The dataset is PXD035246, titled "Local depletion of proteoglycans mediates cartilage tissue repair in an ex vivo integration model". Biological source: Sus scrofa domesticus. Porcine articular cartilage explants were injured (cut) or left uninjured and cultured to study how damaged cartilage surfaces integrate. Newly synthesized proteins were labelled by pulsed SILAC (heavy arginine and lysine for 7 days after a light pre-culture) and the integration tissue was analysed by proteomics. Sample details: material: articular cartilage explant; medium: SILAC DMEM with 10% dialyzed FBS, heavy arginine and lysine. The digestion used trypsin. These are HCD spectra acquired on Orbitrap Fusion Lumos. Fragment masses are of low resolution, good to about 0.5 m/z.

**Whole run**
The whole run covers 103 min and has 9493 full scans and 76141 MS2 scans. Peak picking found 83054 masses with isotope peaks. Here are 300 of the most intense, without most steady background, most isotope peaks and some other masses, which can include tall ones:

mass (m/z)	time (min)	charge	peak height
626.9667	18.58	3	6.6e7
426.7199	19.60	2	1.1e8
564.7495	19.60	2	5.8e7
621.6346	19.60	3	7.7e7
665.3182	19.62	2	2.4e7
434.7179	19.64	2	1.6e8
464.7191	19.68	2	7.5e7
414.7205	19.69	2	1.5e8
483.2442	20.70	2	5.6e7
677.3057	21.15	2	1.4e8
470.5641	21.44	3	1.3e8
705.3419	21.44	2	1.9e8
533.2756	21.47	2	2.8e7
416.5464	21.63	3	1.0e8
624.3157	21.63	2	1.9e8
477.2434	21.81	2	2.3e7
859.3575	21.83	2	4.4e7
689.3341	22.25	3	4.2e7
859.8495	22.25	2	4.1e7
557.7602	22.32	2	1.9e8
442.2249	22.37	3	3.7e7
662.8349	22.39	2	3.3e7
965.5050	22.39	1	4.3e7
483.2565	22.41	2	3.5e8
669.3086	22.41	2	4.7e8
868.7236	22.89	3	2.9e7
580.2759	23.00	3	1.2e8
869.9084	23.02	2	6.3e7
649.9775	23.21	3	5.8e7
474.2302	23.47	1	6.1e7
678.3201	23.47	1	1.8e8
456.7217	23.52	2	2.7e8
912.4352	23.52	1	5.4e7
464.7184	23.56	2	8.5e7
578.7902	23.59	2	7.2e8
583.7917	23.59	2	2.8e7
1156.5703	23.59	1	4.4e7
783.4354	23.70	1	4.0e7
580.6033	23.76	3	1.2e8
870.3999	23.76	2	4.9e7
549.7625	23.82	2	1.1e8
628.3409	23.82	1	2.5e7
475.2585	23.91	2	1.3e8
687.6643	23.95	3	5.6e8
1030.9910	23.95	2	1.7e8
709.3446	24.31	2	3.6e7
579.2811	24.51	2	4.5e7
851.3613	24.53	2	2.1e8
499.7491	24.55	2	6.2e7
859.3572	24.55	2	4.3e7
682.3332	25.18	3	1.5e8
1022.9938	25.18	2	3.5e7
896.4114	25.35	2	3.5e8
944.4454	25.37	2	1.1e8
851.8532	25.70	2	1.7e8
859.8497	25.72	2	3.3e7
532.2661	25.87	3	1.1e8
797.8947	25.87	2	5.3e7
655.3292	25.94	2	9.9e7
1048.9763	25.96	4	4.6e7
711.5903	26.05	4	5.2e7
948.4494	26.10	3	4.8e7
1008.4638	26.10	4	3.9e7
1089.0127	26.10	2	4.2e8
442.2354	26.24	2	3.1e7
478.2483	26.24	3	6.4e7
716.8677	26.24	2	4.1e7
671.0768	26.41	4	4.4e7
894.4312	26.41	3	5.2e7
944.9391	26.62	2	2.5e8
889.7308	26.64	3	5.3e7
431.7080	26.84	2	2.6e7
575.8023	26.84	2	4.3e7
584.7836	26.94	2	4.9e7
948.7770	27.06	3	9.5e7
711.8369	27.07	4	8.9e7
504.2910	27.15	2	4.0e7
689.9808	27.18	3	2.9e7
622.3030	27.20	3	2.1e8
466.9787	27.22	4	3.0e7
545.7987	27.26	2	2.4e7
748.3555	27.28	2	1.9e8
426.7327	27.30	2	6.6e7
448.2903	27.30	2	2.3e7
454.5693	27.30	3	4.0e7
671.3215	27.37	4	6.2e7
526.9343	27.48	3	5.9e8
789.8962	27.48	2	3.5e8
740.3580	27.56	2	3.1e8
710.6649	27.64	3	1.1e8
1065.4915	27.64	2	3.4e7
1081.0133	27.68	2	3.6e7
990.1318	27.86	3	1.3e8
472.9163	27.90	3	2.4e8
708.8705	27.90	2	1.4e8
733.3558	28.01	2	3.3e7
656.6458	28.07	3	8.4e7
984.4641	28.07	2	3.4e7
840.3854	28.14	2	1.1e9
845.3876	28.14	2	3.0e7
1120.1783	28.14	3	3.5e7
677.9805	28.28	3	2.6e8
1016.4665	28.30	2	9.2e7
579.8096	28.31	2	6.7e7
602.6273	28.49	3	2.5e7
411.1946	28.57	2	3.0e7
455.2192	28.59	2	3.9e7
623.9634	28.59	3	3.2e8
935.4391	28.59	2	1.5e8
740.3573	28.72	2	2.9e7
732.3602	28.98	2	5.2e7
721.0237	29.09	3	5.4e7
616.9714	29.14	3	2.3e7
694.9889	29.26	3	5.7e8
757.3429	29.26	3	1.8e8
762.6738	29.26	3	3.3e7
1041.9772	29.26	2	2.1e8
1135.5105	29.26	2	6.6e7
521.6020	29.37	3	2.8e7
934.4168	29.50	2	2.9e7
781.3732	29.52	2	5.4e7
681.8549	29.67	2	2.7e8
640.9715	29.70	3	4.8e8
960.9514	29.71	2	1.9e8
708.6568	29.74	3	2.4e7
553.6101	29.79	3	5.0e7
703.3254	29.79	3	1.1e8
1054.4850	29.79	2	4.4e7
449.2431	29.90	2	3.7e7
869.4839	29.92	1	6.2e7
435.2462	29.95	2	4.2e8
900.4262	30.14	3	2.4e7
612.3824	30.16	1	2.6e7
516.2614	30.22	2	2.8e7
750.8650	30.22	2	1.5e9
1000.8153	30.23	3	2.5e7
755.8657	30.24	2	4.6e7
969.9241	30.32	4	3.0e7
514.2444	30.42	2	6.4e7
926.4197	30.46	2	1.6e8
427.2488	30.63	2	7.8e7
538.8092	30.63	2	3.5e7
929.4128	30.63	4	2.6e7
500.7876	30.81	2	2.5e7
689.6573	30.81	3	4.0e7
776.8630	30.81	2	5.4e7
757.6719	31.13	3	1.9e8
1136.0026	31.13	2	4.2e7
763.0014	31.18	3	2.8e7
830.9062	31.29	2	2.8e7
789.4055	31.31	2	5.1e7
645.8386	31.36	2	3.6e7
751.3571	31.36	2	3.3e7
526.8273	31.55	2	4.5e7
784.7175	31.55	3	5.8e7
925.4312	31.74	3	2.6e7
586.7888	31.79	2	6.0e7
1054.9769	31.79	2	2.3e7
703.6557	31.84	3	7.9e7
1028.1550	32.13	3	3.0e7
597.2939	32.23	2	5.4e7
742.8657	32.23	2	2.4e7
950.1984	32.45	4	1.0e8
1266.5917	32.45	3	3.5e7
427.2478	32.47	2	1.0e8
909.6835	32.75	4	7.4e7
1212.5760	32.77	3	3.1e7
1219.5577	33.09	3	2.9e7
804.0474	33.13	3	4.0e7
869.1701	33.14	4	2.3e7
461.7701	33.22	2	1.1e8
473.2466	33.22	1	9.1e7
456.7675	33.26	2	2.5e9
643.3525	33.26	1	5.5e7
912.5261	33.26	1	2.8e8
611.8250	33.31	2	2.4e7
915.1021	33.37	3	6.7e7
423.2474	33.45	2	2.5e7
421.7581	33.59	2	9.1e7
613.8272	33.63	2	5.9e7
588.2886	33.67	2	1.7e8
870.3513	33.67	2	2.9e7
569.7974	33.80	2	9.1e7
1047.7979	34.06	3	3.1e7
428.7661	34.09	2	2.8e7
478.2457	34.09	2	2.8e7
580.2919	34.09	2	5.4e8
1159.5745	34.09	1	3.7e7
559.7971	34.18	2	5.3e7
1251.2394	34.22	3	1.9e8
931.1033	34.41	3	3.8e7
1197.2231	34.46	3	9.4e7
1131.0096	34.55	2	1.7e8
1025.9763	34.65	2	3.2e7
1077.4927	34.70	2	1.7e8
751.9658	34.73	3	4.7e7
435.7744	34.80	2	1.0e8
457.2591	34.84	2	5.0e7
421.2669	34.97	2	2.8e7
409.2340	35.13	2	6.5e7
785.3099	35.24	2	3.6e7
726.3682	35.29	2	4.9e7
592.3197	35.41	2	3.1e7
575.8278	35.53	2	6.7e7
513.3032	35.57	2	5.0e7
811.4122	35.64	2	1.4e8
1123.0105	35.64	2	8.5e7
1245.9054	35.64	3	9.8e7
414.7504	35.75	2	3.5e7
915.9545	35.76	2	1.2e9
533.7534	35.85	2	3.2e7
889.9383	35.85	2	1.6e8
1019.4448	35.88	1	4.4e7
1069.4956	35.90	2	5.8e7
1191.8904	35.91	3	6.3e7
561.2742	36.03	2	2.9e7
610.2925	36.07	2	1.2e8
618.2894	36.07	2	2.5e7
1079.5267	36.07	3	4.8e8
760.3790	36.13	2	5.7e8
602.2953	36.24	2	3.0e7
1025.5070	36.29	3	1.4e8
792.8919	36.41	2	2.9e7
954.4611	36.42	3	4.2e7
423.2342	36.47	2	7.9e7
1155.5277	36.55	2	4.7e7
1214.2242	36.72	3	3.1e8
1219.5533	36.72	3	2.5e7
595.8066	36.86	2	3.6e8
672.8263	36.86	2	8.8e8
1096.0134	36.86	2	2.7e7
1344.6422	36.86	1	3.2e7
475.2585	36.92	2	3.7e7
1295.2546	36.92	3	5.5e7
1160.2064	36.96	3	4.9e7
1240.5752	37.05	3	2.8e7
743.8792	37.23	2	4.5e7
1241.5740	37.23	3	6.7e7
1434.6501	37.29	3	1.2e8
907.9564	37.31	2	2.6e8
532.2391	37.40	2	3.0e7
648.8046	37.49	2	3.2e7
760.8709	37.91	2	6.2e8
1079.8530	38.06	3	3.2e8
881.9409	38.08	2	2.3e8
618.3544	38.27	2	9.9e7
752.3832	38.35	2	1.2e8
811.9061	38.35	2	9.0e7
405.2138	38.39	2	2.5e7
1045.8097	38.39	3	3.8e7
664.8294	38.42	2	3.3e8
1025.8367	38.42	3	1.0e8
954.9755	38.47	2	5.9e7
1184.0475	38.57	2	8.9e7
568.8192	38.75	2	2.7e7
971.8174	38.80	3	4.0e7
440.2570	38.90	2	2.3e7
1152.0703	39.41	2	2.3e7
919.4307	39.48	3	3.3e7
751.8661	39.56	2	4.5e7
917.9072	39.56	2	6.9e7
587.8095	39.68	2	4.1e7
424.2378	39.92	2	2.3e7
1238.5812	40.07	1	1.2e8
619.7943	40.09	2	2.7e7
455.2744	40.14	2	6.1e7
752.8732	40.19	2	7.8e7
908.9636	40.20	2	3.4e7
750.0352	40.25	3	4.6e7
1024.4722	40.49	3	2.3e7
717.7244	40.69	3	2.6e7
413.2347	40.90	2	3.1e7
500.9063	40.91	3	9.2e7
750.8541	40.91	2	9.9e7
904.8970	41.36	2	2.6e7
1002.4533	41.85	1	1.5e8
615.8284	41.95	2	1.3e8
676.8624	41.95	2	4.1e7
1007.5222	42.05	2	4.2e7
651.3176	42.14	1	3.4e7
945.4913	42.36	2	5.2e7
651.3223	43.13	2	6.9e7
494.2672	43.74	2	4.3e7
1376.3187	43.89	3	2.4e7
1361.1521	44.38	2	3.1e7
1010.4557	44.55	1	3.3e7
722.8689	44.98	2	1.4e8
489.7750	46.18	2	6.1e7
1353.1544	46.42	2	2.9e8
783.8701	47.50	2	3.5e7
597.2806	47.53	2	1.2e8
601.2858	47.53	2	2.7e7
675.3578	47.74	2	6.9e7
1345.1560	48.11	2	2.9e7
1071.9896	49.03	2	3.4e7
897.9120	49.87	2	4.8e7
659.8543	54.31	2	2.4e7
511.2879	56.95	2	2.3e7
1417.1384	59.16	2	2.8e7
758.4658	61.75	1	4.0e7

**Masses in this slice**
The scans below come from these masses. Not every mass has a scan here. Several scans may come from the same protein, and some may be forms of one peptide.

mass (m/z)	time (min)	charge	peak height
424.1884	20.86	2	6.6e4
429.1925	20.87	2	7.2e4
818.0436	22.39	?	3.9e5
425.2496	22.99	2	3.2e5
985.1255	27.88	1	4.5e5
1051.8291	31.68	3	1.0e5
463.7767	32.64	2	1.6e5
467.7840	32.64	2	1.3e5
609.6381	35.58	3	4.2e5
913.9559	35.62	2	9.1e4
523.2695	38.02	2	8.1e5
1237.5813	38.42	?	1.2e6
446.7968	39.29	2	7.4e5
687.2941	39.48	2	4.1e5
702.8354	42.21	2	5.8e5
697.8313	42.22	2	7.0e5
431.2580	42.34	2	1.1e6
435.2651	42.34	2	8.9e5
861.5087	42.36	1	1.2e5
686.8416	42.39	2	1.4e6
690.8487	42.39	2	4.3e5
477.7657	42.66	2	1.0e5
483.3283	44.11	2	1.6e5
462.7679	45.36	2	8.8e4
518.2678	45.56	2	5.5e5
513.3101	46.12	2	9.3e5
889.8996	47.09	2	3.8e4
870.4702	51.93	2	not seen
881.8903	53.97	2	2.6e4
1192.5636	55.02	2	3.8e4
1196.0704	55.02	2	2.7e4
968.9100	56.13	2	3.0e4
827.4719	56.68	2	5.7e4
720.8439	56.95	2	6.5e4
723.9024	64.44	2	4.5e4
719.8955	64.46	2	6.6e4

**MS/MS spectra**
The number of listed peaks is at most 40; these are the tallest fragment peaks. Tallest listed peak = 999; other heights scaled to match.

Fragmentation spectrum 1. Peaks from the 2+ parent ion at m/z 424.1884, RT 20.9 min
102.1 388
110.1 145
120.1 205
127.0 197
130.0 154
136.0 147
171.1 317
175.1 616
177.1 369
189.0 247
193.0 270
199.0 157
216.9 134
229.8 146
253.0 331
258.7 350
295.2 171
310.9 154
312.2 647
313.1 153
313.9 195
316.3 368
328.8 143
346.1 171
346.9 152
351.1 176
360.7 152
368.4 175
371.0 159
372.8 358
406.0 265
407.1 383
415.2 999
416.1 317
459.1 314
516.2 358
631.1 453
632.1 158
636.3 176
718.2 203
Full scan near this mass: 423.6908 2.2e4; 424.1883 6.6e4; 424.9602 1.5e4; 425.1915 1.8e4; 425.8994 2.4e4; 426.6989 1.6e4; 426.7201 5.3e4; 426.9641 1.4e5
Peptide call: ESDGFHR
Estimated confidence: 0.99
Peak identities:
  415.2 p-H2O++
  312.2 y2
  175.1 y1
  631.1 y5
  102.1 a1
  316.3 y5++
  516.2 y4
  258.7 y4++
  459.1 y3
  189.0 a2
  120.1 F immonium
  718.2 y6
  313.9 b3-H2O
  295.2 y2-NH3
  371.0 b4-H2O
  632.1 y5 M+1
  199.0 b2-H2O
  110.1 H immonium
  216.9 b2

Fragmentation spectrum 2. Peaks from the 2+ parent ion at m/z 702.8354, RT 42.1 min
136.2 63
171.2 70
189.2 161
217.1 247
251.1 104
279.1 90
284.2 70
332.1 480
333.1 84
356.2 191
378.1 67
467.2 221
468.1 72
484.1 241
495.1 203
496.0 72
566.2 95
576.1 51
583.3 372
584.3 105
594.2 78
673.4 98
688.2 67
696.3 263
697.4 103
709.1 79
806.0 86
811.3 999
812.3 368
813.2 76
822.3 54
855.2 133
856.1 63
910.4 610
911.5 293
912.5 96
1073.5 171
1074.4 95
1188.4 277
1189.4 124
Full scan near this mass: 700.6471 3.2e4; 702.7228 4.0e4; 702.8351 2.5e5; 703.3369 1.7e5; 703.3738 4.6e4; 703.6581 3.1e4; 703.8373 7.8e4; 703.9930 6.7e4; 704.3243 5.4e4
Peptide call: SEDYVDIVQGNR(+10)
Estimated confidence: 0.99
Peak identities:
  811.3 y7
  910.4 y8
  332.1 b3
  583.3 y5
  812.3 y7 M+1
  911.5 y8 M+1
  1188.4 y10
  696.3 y6
  217.1 b2
  484.1 y4
  467.2 a4 or y4-NH3
  495.1 b4
  356.2 y3
  1073.5 y9
  189.2 a2
  1189.4 y10 M+1
  584.3 y5 M+1
  697.4 y6 M+1
  566.2 a5 or y5-NH3
  1074.4 y9 M+1
  709.1 b6
  594.2 b5
  496.0 b4 M+1
  136.2 Y immonium
  822.3 b7
  576.1 b5-H2O

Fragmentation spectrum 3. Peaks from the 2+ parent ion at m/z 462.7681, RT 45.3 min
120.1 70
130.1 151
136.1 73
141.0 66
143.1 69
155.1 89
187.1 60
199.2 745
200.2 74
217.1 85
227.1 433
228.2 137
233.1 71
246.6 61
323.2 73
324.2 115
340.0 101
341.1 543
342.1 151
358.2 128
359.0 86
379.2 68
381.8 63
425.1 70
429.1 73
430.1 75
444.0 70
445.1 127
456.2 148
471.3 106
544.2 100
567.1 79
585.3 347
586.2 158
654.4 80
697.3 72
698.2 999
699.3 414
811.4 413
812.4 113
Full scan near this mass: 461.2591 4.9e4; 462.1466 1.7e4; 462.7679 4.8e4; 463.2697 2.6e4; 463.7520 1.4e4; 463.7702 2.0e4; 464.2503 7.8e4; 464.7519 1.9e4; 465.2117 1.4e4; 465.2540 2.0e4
Peptide call: ILIEDWK(+8)
Estimated confidence: 0.99
Peak identities:
  698.2 y5
  199.2 a2
  341.1 y2
  227.1 b2
  699.3 y5 M+1
  811.4 y6
  585.3 y4
  586.2 y4 M+1
  456.2 y3
  324.2 y2-NH3
  812.4 y6 M+1
  155.1 y1
  567.1 y4-H2O

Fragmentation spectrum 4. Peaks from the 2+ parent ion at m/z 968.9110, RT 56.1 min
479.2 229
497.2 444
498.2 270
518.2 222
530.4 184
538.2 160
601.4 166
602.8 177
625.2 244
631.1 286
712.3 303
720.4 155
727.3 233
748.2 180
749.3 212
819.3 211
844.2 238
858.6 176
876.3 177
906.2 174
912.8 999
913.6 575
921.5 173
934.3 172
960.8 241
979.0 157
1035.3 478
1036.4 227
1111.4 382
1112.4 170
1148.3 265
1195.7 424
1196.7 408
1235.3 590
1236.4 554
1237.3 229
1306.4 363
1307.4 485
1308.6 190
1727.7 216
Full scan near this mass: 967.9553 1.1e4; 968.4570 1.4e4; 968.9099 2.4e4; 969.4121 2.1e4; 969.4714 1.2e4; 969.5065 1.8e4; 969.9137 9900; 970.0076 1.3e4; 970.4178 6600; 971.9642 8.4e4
Peptide call: DTADDLASLC(cam)YSSDFEK
Estimated confidence: 0.99
Peak identities:
  1235.3 y10
  1236.4 y10 M+1
  1035.3 y8
  1306.4 y11
  712.3 y6
  631.1 b6
  1148.3 y9
  625.2 y5
  1036.4 y8 M+1
  518.2 b5 or y8++
  538.2 y4

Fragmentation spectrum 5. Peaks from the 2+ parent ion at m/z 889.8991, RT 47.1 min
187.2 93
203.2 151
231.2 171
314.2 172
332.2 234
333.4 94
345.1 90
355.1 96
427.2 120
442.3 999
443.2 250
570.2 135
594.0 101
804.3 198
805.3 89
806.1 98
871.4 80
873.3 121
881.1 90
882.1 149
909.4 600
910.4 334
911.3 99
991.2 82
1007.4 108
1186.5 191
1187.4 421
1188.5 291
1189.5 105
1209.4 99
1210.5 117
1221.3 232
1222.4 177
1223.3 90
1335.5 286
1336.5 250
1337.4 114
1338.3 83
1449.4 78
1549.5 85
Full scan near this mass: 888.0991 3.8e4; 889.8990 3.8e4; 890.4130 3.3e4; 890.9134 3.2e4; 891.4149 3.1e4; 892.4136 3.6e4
Peptide call: unknown

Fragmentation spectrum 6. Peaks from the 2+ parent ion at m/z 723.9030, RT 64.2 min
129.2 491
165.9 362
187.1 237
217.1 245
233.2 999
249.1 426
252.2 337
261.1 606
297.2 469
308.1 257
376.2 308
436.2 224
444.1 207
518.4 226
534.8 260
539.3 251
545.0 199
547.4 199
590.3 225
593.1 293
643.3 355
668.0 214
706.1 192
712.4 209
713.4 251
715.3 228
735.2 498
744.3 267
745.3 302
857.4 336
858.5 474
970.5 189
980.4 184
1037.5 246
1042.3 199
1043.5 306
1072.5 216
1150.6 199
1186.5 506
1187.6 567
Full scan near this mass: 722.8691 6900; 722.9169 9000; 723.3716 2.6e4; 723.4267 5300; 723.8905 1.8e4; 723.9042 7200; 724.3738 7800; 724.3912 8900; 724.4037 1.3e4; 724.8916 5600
Peptide call: FLDTLLTLDYPK(+8)
Estimated confidence: 0.99
Peak identities:
  233.2 a2
  261.1 b2
  1186.5 y10
  643.3 y5
  252.2 y2
  857.4 y7
  376.2 b3
  744.3 y6
  590.3 b5
  970.5 y8

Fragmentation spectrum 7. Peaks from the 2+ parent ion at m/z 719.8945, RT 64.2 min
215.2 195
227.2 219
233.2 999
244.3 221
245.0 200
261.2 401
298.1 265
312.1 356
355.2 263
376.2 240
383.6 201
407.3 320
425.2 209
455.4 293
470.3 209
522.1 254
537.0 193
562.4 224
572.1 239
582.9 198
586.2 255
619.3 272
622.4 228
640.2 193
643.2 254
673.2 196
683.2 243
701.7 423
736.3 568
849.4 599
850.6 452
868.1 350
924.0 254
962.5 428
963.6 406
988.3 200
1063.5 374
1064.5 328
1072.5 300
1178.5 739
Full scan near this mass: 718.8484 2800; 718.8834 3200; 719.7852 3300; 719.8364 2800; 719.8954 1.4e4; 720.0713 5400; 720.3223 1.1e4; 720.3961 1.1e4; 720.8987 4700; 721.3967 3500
Compared with scan 6, the neutral mass is about 8.02 Da lighter. Shared peaks include scan 6's b2 and b3. Shifted by that mass: scan 6's y2 to 244.3, y6 to 736.3, y7 to 849.4, y8 to 962.5, y10 to 1178.5.
Peptide call: FLDTLLTLDYPK
Estimated confidence: 0.99
Peak identities:
  233.2 a2
  1178.5 y10
  849.4 y7
  736.3 y6
  962.5 y8
  261.2 b2
  1063.5 y9
  407.3 y3
  522.1 y4
  376.2 b3
  572.1 b5-H2O
  562.4 a5
  244.3 y2
  227.2 y2-NH3
  425.2 y7++

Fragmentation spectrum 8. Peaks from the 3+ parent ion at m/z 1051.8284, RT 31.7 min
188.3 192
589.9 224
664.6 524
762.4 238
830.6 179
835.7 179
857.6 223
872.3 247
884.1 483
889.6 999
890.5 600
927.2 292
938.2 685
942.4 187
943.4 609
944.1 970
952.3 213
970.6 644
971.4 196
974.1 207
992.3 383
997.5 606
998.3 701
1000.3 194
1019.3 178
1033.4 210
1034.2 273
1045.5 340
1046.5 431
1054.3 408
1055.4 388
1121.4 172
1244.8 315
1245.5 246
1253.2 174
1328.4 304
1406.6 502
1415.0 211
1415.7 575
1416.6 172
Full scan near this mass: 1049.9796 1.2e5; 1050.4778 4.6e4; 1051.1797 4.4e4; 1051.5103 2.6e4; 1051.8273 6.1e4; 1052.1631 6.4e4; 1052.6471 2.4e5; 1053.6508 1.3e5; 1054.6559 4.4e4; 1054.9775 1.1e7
Peptide call: unassigned

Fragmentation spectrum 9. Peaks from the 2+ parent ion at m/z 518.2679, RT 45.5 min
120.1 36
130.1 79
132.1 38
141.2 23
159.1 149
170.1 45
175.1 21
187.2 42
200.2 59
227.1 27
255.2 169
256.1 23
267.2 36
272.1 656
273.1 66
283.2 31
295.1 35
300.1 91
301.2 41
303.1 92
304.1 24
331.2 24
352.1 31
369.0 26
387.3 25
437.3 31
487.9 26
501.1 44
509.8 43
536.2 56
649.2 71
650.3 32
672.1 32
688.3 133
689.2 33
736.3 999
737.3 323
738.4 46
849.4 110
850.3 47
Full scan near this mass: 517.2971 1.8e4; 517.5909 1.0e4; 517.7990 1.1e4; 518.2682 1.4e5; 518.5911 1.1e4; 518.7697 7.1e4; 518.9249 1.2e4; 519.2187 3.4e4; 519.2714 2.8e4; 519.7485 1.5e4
Peptide call: WISIMTER
Estimated confidence: 0.99
Peak identities:
  736.3 y6
  272.1 a2
  737.3 y6 M+1
  849.4 y7
  300.1 b2
  649.2 y5
  536.2 y4
  850.3 y7 M+1
  650.3 y5 M+1
  369.0 b3-H2O
  304.1 y2
  175.1 y1

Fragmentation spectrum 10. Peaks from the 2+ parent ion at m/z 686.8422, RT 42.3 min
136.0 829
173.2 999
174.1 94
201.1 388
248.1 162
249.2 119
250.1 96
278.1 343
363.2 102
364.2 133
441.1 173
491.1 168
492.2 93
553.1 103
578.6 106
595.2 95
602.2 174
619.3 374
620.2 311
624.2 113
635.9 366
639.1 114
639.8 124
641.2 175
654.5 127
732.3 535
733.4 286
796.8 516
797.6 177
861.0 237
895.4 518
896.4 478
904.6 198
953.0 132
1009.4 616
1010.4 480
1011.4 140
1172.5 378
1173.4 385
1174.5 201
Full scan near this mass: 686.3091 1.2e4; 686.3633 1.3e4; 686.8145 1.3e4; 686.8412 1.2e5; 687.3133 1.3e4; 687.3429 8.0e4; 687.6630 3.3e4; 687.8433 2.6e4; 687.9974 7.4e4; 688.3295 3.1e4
Peptide call: SLYNYIQQDTK
Estimated confidence: 0.99
Peak identities:
  173.2 a2
  136.0 Y immonium
  1009.4 y8
  732.3 y6
  895.4 y7
  201.1 b2
  1172.5 y9
  619.3 y5
  733.4 y6 M+1
  641.2 b5
  602.2 y5-NH3
  491.1 y4
  248.1 y2
  364.2 b3
  624.2 b5-NH3
  363.2 y3

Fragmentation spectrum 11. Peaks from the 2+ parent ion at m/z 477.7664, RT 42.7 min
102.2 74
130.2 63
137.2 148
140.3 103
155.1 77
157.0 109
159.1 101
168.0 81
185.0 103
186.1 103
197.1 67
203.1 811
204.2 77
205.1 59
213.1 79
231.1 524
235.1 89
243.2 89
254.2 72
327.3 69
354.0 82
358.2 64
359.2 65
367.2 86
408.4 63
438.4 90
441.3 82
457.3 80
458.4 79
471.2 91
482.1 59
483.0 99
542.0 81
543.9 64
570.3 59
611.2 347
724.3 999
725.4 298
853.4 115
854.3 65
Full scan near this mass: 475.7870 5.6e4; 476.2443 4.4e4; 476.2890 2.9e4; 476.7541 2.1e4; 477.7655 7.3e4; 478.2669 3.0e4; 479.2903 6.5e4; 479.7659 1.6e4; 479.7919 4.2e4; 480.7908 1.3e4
Peptide call: TELEDLVK(+8)
Estimated confidence: 0.99
Peak identities:
  724.3 y6
  203.1 a2
  231.1 b2
  611.2 y5
  725.4 y6 M+1
  137.2 y1-H2O
  853.4 y7
  367.2 y3
  213.1 b2-H2O
  155.1 y1
  254.2 y2
  854.3 y7 M+1
  570.3 b5-H2O

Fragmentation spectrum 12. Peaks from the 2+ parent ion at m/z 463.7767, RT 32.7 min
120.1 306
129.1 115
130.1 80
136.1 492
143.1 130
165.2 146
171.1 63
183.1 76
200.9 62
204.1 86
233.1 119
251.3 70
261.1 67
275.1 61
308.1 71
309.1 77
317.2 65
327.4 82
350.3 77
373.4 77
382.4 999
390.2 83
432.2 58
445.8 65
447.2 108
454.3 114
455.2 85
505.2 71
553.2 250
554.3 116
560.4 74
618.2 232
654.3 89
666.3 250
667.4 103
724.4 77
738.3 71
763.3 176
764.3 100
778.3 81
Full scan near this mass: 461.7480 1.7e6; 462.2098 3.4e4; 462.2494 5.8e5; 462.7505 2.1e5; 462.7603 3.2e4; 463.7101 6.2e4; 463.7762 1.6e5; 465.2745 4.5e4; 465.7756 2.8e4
Peptide call: YPIVHIGK
Estimated confidence: 0.99
Peak identities:
  382.4 y7++
  666.3 y6
  553.2 y5
  763.3 y7
  233.1 a2
  554.3 y5 M+1
  129.1 y1-H2O
  454.3 y4
  667.4 y6 M+1
  764.3 y7 M+1
  204.1 y2
  261.1 b2
  317.2 y3

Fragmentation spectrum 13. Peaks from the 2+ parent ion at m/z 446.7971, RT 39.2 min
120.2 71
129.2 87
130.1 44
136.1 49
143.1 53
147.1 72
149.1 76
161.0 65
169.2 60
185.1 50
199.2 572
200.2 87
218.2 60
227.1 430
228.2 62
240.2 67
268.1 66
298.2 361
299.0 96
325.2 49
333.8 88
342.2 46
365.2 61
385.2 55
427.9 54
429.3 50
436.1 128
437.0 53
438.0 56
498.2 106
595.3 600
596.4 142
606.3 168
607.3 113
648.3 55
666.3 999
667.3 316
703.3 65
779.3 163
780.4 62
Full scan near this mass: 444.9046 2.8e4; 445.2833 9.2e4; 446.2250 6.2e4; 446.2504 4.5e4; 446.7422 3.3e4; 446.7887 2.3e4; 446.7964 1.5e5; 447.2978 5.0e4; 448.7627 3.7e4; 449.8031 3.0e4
Peptide call: IIAPLVTR(+10)
Estimated confidence: 0.99
Peak identities:
  666.3 y6
  595.3 y5
  199.2 a2
  227.1 b2
  298.2 b3 or y5++
  667.3 y6 M+1
  779.3 y7
  596.4 y5 M+1
  498.2 y4
  333.8 y6++
  268.1 y2-H2O
  780.4 y7 M+1
  385.2 y3
  648.3 y6-H2O
  185.1 y1

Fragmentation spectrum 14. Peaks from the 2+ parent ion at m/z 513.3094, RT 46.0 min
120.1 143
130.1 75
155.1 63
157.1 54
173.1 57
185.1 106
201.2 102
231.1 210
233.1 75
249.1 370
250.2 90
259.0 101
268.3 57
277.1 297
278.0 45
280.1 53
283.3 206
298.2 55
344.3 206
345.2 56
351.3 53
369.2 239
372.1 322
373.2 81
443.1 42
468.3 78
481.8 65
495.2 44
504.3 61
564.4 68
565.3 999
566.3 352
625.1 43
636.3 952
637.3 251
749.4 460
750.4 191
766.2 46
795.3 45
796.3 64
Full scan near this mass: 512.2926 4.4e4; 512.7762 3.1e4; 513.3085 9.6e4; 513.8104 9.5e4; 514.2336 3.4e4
Peptide call: EFIAPVTLK(+8)
Estimated confidence: 0.99
Peak identities:
  565.3 y5
  636.3 y6
  749.4 y7
  249.1 a2
  566.3 y5 M+1
  372.1 b3-H2O
  277.1 b2
  637.3 y6 M+1
  369.2 y3
  283.3 y5++
  750.4 y7 M+1
  120.1 F immonium
  259.0 b2-H2O
  373.2 b3-H2O M+1
  468.3 y4
  155.1 y1
  504.3 p-H2O++
  351.3 y3-H2O
  443.1 b4-H2O

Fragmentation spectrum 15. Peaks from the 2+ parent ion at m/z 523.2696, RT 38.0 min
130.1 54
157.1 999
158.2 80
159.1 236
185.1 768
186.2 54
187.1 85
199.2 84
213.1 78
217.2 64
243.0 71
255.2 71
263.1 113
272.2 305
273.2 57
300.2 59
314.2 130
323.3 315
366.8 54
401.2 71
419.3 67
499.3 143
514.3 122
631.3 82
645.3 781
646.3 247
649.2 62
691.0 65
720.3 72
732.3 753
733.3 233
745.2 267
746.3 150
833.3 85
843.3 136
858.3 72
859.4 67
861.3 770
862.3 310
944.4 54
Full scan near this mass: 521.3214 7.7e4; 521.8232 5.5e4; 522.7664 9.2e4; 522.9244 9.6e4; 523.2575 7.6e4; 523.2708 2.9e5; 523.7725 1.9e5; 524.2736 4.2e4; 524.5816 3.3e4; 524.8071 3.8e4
Against scan 9, the neutral mass is about 10.00 Da heavier. Recurring here: that scan's b2. Moved by the same mass: scan 9's y1 to 185.1, y2 to 314.2, y6 to 746.3.
Peptide call: WISIMTER(+10)
Estimated confidence: 0.85
Peak identities:
  861.3 b7
  185.1 y1
  732.3 b6
  862.3 b7 M+1
  272.2 a2
  733.3 b6 M+1
  746.3 y6
  843.3 b7-H2O
  314.2 y2
  514.3 p-H2O++
  833.3 a7
  631.3 b5
  300.2 b2

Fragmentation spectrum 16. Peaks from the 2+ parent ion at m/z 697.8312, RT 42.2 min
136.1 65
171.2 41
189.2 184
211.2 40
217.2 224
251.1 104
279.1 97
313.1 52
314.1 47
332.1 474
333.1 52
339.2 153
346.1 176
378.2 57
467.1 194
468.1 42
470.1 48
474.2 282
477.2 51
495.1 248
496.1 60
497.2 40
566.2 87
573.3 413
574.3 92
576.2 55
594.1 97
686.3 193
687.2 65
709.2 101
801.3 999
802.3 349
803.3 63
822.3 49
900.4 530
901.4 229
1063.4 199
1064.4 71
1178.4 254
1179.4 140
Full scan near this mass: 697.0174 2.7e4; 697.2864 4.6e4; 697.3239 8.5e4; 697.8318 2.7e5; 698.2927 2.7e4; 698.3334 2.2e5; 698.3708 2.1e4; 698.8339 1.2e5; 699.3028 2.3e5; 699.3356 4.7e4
Relative to scan 2, the neutral mass is about 10.01 Da lighter. The peaks in common include that scan's b2, b3, b4, b5, b6 and b7. Shifted by that mass: scan 2's y3 to 346.1, y4 to 474.2, y5 to 573.3, y6 to 686.3, y7 to 801.3.
Peptide call: SEDYVDIVQGNR
Estimated confidence: 0.99
Peak identities:
  801.3 y7
  900.4 y8
  332.1 b3
  573.3 y5
  802.3 y7 M+1
  474.2 y4
  1178.4 y10
  495.1 b4
  901.4 y8 M+1
  217.2 b2
  1063.4 y9
  467.1 a4
  686.3 y6
  189.2 a2
  346.1 y3
  1179.4 y10 M+1
  709.2 b6
  594.1 b5
  574.3 y5 M+1
  566.2 a5
  1064.4 y9 M+1
  136.1 Y immonium
  687.2 y6 M+1
  496.1 b4 M+1
  576.2 b5-H2O
  477.2 b4-H2O
  822.3 b7

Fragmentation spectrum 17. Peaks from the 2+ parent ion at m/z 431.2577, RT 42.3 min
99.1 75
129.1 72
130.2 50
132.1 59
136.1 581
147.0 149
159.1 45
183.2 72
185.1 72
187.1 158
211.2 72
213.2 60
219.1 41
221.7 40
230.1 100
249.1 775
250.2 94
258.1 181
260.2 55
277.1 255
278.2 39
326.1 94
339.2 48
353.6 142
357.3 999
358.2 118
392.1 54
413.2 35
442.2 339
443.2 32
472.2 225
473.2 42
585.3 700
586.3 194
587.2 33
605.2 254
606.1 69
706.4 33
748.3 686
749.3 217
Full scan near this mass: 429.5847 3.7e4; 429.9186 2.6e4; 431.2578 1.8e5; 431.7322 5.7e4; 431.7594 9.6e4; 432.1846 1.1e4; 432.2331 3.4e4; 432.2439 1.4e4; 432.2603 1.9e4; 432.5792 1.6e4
Peptide call: IYIDPLK
Estimated confidence: 0.99
Peak identities:
  357.3 y3
  249.1 a2
  585.3 y5
  748.3 y6
  136.1 Y immonium
  277.1 b2
  472.2 y4
  749.3 y6 M+1
  586.3 y5 M+1
  147.0 y1
  358.2 y3 M+1
  129.1 y1-H2O
  260.2 y2
  339.2 y3-H2O
  473.2 y4 M+1

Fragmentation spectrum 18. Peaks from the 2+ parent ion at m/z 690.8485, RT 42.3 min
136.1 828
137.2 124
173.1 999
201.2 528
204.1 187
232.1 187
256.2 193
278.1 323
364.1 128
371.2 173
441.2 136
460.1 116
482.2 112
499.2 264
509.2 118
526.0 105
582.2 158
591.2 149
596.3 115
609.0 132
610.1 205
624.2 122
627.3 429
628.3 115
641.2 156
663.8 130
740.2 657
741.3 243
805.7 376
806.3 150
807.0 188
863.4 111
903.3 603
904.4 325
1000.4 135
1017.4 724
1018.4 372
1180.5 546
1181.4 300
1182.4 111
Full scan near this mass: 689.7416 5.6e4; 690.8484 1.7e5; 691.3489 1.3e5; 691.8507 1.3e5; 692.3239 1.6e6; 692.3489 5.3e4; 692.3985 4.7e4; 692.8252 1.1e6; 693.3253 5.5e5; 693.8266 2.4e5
Against scan 10, the neutral mass is about 8.01 Da heavier. Recurring here: that scan's b2, b3 and b5. Moved by the same mass: that scan's y2 to 256.2, y3 to 371.2, y4 to 499.2, y5 to 627.3, y6 to 740.2.
Peptide call: SLYNYIQQDTK(+8)
Estimated confidence: 0.99
Peak identities:
  173.1 a2
  136.1 Y immonium
  1017.4 y8
  740.2 y6
  903.3 y7
  1180.5 y9
  201.2 b2
  627.3 y5
  1018.4 y8 M+1
  904.4 y7 M+1
  1181.4 y9 M+1
  499.2 y4
  741.3 y6 M+1
  256.2 y2
  371.2 y3
  641.2 b5
  1000.4 y8-NH3
  364.1 b3
  624.2 b5-NH3
  509.2 y8++
  460.1 b4-H2O
  628.3 y5 M+1
  482.2 y4-NH3

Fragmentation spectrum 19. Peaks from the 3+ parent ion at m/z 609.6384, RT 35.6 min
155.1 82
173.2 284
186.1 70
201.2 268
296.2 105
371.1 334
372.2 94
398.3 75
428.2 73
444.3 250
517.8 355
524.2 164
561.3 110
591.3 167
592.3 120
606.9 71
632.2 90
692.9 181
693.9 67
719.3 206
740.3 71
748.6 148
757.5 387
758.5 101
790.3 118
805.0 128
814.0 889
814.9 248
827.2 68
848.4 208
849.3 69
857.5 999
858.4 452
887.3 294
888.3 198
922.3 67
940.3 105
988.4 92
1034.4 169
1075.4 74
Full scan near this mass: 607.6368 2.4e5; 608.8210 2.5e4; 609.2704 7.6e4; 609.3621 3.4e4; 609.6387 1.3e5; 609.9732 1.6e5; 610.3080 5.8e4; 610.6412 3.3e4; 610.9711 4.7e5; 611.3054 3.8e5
Peptide call: LSLEGDHSTPASAYGSVK(+8)
Estimated confidence: 0.99
Peak identities:
  857.5 y17++
  814.0 y16++
  757.5 y15++
  887.3 y9
  173.2 a2
  201.2 b2
  444.3 y9++
  848.4 y17-H2O++
  719.3 y7
  888.3 y9 M+1
  692.9 y14++
  805.0 y16-H2O++
  790.3 y8
  561.3 y5
  296.2 b3-H2O
  940.3 b9
  988.4 y10
  632.2 y6
  155.1 y1
  398.3 y4
  1075.4 y11
  606.9 y12++
  922.3 b9-H2O

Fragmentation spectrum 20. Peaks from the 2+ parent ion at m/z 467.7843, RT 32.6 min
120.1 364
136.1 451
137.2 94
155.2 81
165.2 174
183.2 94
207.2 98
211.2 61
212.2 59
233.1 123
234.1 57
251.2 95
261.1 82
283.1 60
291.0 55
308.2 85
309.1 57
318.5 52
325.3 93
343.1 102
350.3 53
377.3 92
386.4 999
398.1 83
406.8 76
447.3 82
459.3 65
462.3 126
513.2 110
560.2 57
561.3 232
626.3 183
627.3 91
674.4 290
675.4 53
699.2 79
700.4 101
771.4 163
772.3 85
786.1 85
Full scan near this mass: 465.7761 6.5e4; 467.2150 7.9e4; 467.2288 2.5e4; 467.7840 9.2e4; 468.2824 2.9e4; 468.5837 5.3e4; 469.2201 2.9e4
Compared with scan 12, the neutral mass is about 8.02 Da heavier. The peaks in common include scan 12's b2. Shifted by that mass: scan 12's y3 to 325.3, y4 to 462.3, y5 to 561.3, y6 to 674.4, y7 to 771.4.
Peptide call: YPIVHIGK(+8)
Estimated confidence: 0.99
Peak identities:
  386.4 y7++
  674.4 y6
  561.3 y5
  771.4 y7
  462.3 y4
  233.1 a2
  325.3 y3
  772.3 y7 M+1
  308.2 y3-NH3
  261.1 b2
  155.2 y1
  675.4 y6 M+1

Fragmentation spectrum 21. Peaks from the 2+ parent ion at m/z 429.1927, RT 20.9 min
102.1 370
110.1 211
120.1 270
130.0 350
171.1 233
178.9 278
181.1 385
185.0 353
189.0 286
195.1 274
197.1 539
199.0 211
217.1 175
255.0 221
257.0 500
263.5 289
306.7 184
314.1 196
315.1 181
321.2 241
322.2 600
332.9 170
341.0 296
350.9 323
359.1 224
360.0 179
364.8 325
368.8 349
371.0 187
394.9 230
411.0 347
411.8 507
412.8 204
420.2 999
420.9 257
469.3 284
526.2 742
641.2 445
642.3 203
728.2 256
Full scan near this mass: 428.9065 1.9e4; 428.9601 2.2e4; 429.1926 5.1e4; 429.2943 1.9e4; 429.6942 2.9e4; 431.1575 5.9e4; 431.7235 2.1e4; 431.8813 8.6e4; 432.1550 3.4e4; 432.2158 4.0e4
Against scan 1, the neutral mass is about 10.01 Da heavier. Recurring here: scan 1's b2. Moved by the same mass, divided by the ion's charge: that scan's y1 to 185.0, y2 to 322.2, y3 to 469.3, y4 to 526.2, y4++ to 263.5.
Peptide call: ESDGFHR(+10)
Estimated confidence: 0.99
Peak identities:
  420.2 p-H2O++
  526.2 y4
  322.2 y2
  641.2 y5
  102.1 a1
  185.0 y1
  364.8 y6++
  263.5 y4++
  189.0 a2
  469.3 y3
  120.1 F immonium
  728.2 y6
  321.2 y5++
  110.1 H immonium
  199.0 b2-H2O
  642.3 y5 M+1
  314.1 b3-H2O
  371.0 b4-H2O
  217.1 b2

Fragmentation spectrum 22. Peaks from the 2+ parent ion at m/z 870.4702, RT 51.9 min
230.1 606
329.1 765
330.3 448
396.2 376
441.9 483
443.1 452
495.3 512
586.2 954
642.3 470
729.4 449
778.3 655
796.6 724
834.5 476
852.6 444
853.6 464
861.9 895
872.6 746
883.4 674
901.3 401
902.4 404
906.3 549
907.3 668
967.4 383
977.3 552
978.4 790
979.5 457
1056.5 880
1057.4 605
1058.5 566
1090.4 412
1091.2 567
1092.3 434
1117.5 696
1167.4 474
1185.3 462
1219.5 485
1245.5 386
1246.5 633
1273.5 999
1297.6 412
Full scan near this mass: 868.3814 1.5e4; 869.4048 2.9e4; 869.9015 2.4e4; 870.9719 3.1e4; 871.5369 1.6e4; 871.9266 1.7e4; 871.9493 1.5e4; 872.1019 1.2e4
Peptide call: APLNVQFSSPLPGDAVK
Estimated confidence: 0.99
Peak identities:
  586.2 y6
  796.6 y8
  1117.5 y11
  883.4 y9
  495.3 b5
  1245.5 y12
  396.2 b4

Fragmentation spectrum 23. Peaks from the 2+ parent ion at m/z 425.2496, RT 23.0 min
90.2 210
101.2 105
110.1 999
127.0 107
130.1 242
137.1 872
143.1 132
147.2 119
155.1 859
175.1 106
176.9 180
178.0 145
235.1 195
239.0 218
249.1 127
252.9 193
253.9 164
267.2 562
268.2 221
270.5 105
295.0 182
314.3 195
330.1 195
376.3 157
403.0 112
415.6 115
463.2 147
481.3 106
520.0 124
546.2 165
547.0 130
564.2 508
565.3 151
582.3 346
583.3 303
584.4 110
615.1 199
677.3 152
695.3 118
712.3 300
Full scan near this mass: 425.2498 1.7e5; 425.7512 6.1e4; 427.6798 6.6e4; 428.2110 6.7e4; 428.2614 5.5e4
Peptide call: HEITTIK(+8)
Estimated confidence: 0.99
Peak identities:
  137.1 y1-H2O
  155.1 y1
  267.2 b2
  564.2 b5-H2O
  582.3 b5
  712.3 y6
  239.0 a2
  677.3 b6-H2O
  565.3 b5-H2O M+1
  463.2 b4-H2O
  249.1 b2-H2O
  695.3 b6
  481.3 b4

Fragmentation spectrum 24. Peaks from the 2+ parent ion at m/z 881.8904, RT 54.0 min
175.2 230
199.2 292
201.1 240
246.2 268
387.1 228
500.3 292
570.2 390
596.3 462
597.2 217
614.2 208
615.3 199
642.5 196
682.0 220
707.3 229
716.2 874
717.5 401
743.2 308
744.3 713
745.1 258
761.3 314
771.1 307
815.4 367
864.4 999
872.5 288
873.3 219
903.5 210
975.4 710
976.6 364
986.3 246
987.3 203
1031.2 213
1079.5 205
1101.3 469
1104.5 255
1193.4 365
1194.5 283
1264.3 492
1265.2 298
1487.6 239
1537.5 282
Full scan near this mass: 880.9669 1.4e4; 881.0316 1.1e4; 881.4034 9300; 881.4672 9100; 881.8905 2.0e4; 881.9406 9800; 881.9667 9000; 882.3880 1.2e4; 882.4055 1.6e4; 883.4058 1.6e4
Peptide call: DC(cam)GPDNEC(cam)VTDLVLR
Estimated confidence: 0.99
Peak identities:
  716.2 y6
  744.3 y13++
  975.4 y8
  815.4 y7
  500.3 y4
  1104.5 y9
  1487.6 y13
  175.2 y1
  387.1 y3
  615.3 y5

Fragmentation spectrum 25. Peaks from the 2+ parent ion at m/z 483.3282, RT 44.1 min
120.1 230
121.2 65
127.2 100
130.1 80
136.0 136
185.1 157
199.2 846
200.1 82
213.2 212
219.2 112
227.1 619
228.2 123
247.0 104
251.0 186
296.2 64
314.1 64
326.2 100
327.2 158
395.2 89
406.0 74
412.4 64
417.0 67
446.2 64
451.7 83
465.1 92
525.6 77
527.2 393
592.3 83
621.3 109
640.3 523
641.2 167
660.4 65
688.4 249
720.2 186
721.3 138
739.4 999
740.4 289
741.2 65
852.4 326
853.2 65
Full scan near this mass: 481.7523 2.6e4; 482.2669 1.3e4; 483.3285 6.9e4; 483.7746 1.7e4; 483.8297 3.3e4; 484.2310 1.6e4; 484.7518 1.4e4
Peptide call: LLVITVATK(+8)
Estimated confidence: 0.60
Lower-ranked matches: LLVLTVATK(+8) (prob. 0.35)
Peak identities (top candidate):
  739.4 y7
  199.2 a2
  227.1 b2
  640.3 y6
  527.2 y5
  852.4 y8
  740.4 y7 M+1
  641.2 y6 M+1
  327.2 y3
  326.2 b3
  853.2 y8 M+1

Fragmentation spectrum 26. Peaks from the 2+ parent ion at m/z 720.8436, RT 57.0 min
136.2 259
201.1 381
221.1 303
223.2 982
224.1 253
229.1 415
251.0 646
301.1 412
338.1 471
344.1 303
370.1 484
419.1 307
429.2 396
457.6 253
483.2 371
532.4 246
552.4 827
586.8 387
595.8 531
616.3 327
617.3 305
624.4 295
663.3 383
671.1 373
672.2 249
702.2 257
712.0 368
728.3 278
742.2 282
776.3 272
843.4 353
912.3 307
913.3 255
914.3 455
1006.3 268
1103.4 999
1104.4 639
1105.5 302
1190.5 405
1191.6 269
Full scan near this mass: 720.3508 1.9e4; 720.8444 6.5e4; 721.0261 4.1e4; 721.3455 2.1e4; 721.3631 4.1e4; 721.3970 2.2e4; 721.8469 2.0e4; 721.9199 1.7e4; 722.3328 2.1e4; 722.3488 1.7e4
Peptide call: SYSPYDMLESIK(+8)
Estimated confidence: 0.75
Peak identities:
  1103.4 y9
  552.4 y9++
  251.0 b2
  1104.4 y9 M+1
  595.8 y10++
  338.1 b3
  1190.5 y10
  712.0 p-H2O++
  843.4 y7
  728.3 y6
  1191.6 y10 M+1
  1006.3 y8

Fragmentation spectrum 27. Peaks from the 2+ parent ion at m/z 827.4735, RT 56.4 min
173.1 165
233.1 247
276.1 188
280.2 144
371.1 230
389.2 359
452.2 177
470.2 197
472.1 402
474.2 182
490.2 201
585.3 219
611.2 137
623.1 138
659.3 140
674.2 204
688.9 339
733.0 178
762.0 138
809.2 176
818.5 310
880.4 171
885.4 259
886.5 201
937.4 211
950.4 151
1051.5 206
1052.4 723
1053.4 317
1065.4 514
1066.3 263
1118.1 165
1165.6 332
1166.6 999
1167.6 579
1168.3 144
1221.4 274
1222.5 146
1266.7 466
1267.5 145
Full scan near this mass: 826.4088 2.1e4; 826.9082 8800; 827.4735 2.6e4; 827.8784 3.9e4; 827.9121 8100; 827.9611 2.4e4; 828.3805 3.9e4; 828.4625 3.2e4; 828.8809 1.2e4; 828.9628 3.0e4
Peptide call: IFQTLNGAVDEVVLK(+8)
Estimated confidence: 0.60
Peak identities:
  472.1 b4-H2O
  389.2 b3
  818.5 p-H2O++
  233.1 a2
  371.1 b3-H2O
  585.3 b5-H2O
  937.4 y9
  1051.5 y10
  490.2 b4
  809.2 y7
  880.4 y8
  762.0 y14-H2O++

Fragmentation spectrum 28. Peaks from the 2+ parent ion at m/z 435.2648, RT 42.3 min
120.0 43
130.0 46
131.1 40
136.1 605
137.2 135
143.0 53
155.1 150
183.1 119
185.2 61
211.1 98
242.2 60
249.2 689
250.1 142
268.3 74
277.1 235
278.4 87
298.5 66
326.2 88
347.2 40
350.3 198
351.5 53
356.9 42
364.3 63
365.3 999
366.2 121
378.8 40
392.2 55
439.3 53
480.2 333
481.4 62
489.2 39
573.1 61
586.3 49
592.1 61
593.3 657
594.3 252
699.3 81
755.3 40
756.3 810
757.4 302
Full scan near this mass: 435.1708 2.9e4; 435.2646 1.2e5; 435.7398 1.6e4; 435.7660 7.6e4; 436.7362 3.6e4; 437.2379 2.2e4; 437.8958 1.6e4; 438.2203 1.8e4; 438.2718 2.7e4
Against scan 17, this peptide measures about 8.01 Da heavier. Shared peaks include scan 17's b2. Moved by the same mass: that scan's y1 to 155.1, y2 to 268.3, y3 to 365.3, y4 to 480.2, y5 to 593.3.
Peptide call: IYIDPLK(+8)
Estimated confidence: 0.99
Peak identities:
  365.3 y3
  756.3 y6
  249.2 a2
  593.3 y5
  136.1 Y immonium
  480.2 y4
  757.4 y6 M+1
  594.3 y5 M+1
  277.1 b2
  155.1 y1
  366.2 y3 M+1
  268.3 y2
  481.4 y4 M+1
  347.2 y3-H2O
  378.8 y6++

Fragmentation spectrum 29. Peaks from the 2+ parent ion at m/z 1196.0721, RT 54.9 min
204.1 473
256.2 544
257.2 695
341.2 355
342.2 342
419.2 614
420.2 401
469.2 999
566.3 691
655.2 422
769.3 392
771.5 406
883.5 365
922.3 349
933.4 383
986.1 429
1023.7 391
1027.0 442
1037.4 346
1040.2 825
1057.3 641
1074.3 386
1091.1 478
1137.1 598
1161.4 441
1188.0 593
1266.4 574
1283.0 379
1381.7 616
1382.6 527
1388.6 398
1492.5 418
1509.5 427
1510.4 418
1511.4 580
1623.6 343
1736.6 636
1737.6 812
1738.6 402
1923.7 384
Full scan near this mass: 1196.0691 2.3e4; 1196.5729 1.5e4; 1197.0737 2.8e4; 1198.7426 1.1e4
Peptide call: IVQQWNLQDNDDDQLFYTK(+8)
Estimated confidence: 0.99
Peak identities:
  469.2 b4
  1737.6 y14 M+1
  566.3 y4
  1736.6 y14
  1381.7 y11
  419.2 y3
  1266.4 y10
  256.2 y2
  1382.6 y11 M+1
  1509.5 y12
  655.2 b5
  1510.4 y12 M+1
  769.3 b6
  341.2 b3
  922.3 y7
  1037.4 y8

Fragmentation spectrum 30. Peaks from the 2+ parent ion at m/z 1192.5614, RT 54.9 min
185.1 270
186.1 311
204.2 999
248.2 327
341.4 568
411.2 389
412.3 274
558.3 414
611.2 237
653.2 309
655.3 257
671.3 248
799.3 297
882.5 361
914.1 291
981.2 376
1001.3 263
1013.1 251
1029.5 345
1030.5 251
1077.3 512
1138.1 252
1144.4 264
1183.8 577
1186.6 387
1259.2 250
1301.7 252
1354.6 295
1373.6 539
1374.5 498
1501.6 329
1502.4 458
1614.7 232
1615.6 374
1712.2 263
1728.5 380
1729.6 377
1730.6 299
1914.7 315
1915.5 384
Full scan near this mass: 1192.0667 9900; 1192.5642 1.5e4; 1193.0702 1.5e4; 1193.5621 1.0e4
Peptide call: IVQQWNLQDNDDDQLFYTK at M+1
Estimated confidence: 0.60
Lower-ranked matches: IVQQWNLQDN(deam)DDDQLFYTK (prob. 0.20); IVQQWNLQ(deam)DNDDDQLFYTK (prob. 0.05)
Peak identities (top candidate):
  341.4 b3
  1373.6 y11
  1374.5 y11 M+1
  558.3 y4
  411.2 y3
  1915.5 y15 M+1
  882.5 b7
  1029.5 y8
  1501.6 y12
  248.2 y2
  1914.7 y15
  1354.6 b11
  185.1 a2
  1144.4 y9
  655.3 b5
  1013.1 y16-H2O++
  1030.5 y8 M+1
  671.3 y5
  1614.7 y13

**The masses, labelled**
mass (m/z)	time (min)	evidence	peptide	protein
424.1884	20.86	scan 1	ESDGFHR	PLOD2
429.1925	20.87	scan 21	ESDGFHR(+10)	PLOD2
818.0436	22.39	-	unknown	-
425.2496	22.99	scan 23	HEITTIK(+8)	PLOD2
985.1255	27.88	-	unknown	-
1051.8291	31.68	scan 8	unknown	-
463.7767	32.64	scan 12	YPIVHIGK	PLOD2
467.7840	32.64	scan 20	YPIVHIGK(+8)	PLOD2
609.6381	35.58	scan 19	LSLEGDHSTPASAYGSVK(+8)	ANXA2
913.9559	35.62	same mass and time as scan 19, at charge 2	LSLEGDHSTPASAYGSVK(+8)	ANXA2
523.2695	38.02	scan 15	WISIMTER(+10)	ANXA2
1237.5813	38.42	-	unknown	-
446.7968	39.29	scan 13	IIAPLVTR(+10)	PLOD2
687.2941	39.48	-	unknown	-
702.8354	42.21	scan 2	SEDYVDIVQGNR(+10)	PLOD2
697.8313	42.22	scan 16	SEDYVDIVQGNR	PLOD2
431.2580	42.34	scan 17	IYIDPLK	PLOD2
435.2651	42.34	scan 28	IYIDPLK(+8)	PLOD2
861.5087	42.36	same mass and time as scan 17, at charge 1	IYIDPLK	PLOD2
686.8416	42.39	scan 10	SLYNYIQQDTK	ANXA2
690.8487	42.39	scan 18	SLYNYIQQDTK(+8)	ANXA2
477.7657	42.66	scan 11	TELEDLVK(+8)	CHRDL1
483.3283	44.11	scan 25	LLVITVATK(+8) (I or L uncertain)	PLOD2
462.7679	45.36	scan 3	ILIEDWK(+8)	PRKCSH
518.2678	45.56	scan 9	WISIMTER	ANXA2
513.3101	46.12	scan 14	EFIAPVTLK(+8)	PLOD2
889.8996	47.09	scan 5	unknown	-
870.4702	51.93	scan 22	APLNVQFSSPLPGDAVK	Filamin-B isoform 2 (A0A480YXA1)
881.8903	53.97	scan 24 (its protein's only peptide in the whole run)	DC(cam)GPDNEC(cam)VTDLVLR	ITGA10 (rests on one peptide)
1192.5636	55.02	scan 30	IVQQWNLQDNDDDQLFYTK at M+1 (modification uncertain)	PLOD2
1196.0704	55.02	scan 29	IVQQWNLQDNDDDQLFYTK(+8)	PLOD2
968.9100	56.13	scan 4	DTADDLASLC(cam)YSSDFEK	Glutathione S-transferase (A0A5G2Q9Q5)
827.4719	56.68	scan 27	IFQTLNGAVDEVVLK(+8) (uncertain)	PLOD2, if the peptide is right
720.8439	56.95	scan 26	SYSPYDMLESIK(+8) (uncertain)	ANXA2, if the peptide is right
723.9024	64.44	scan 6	FLDTLLTLDYPK(+8)	PLOD2
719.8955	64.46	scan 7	FLDTLLTLDYPK	PLOD2

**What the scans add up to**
- Scans 1, 2, 6, 7, 12, 13, 14, 16, 17, 20, 21, 23, 25, 28, 29 and 30: 10 peptides of Procollagen-lysine,2-oxoglutarate 5-dioxygenase 2 (PLOD2, A0A8D0VID1). These scans cover residues 149-164, 264-271, 289-314, 424-435, 462-468, 523-530, 551-562 and 759-767 of its 868 residues. Scan 27 may belong here too.
- Scans 9, 10, 15, 18 and 19: 3 peptides of Annexin A2 (ANXA2, P19620). These scans cover residues 11-28, 213-220 and 314-324 of its 339 residues. Scan 26 may belong here too.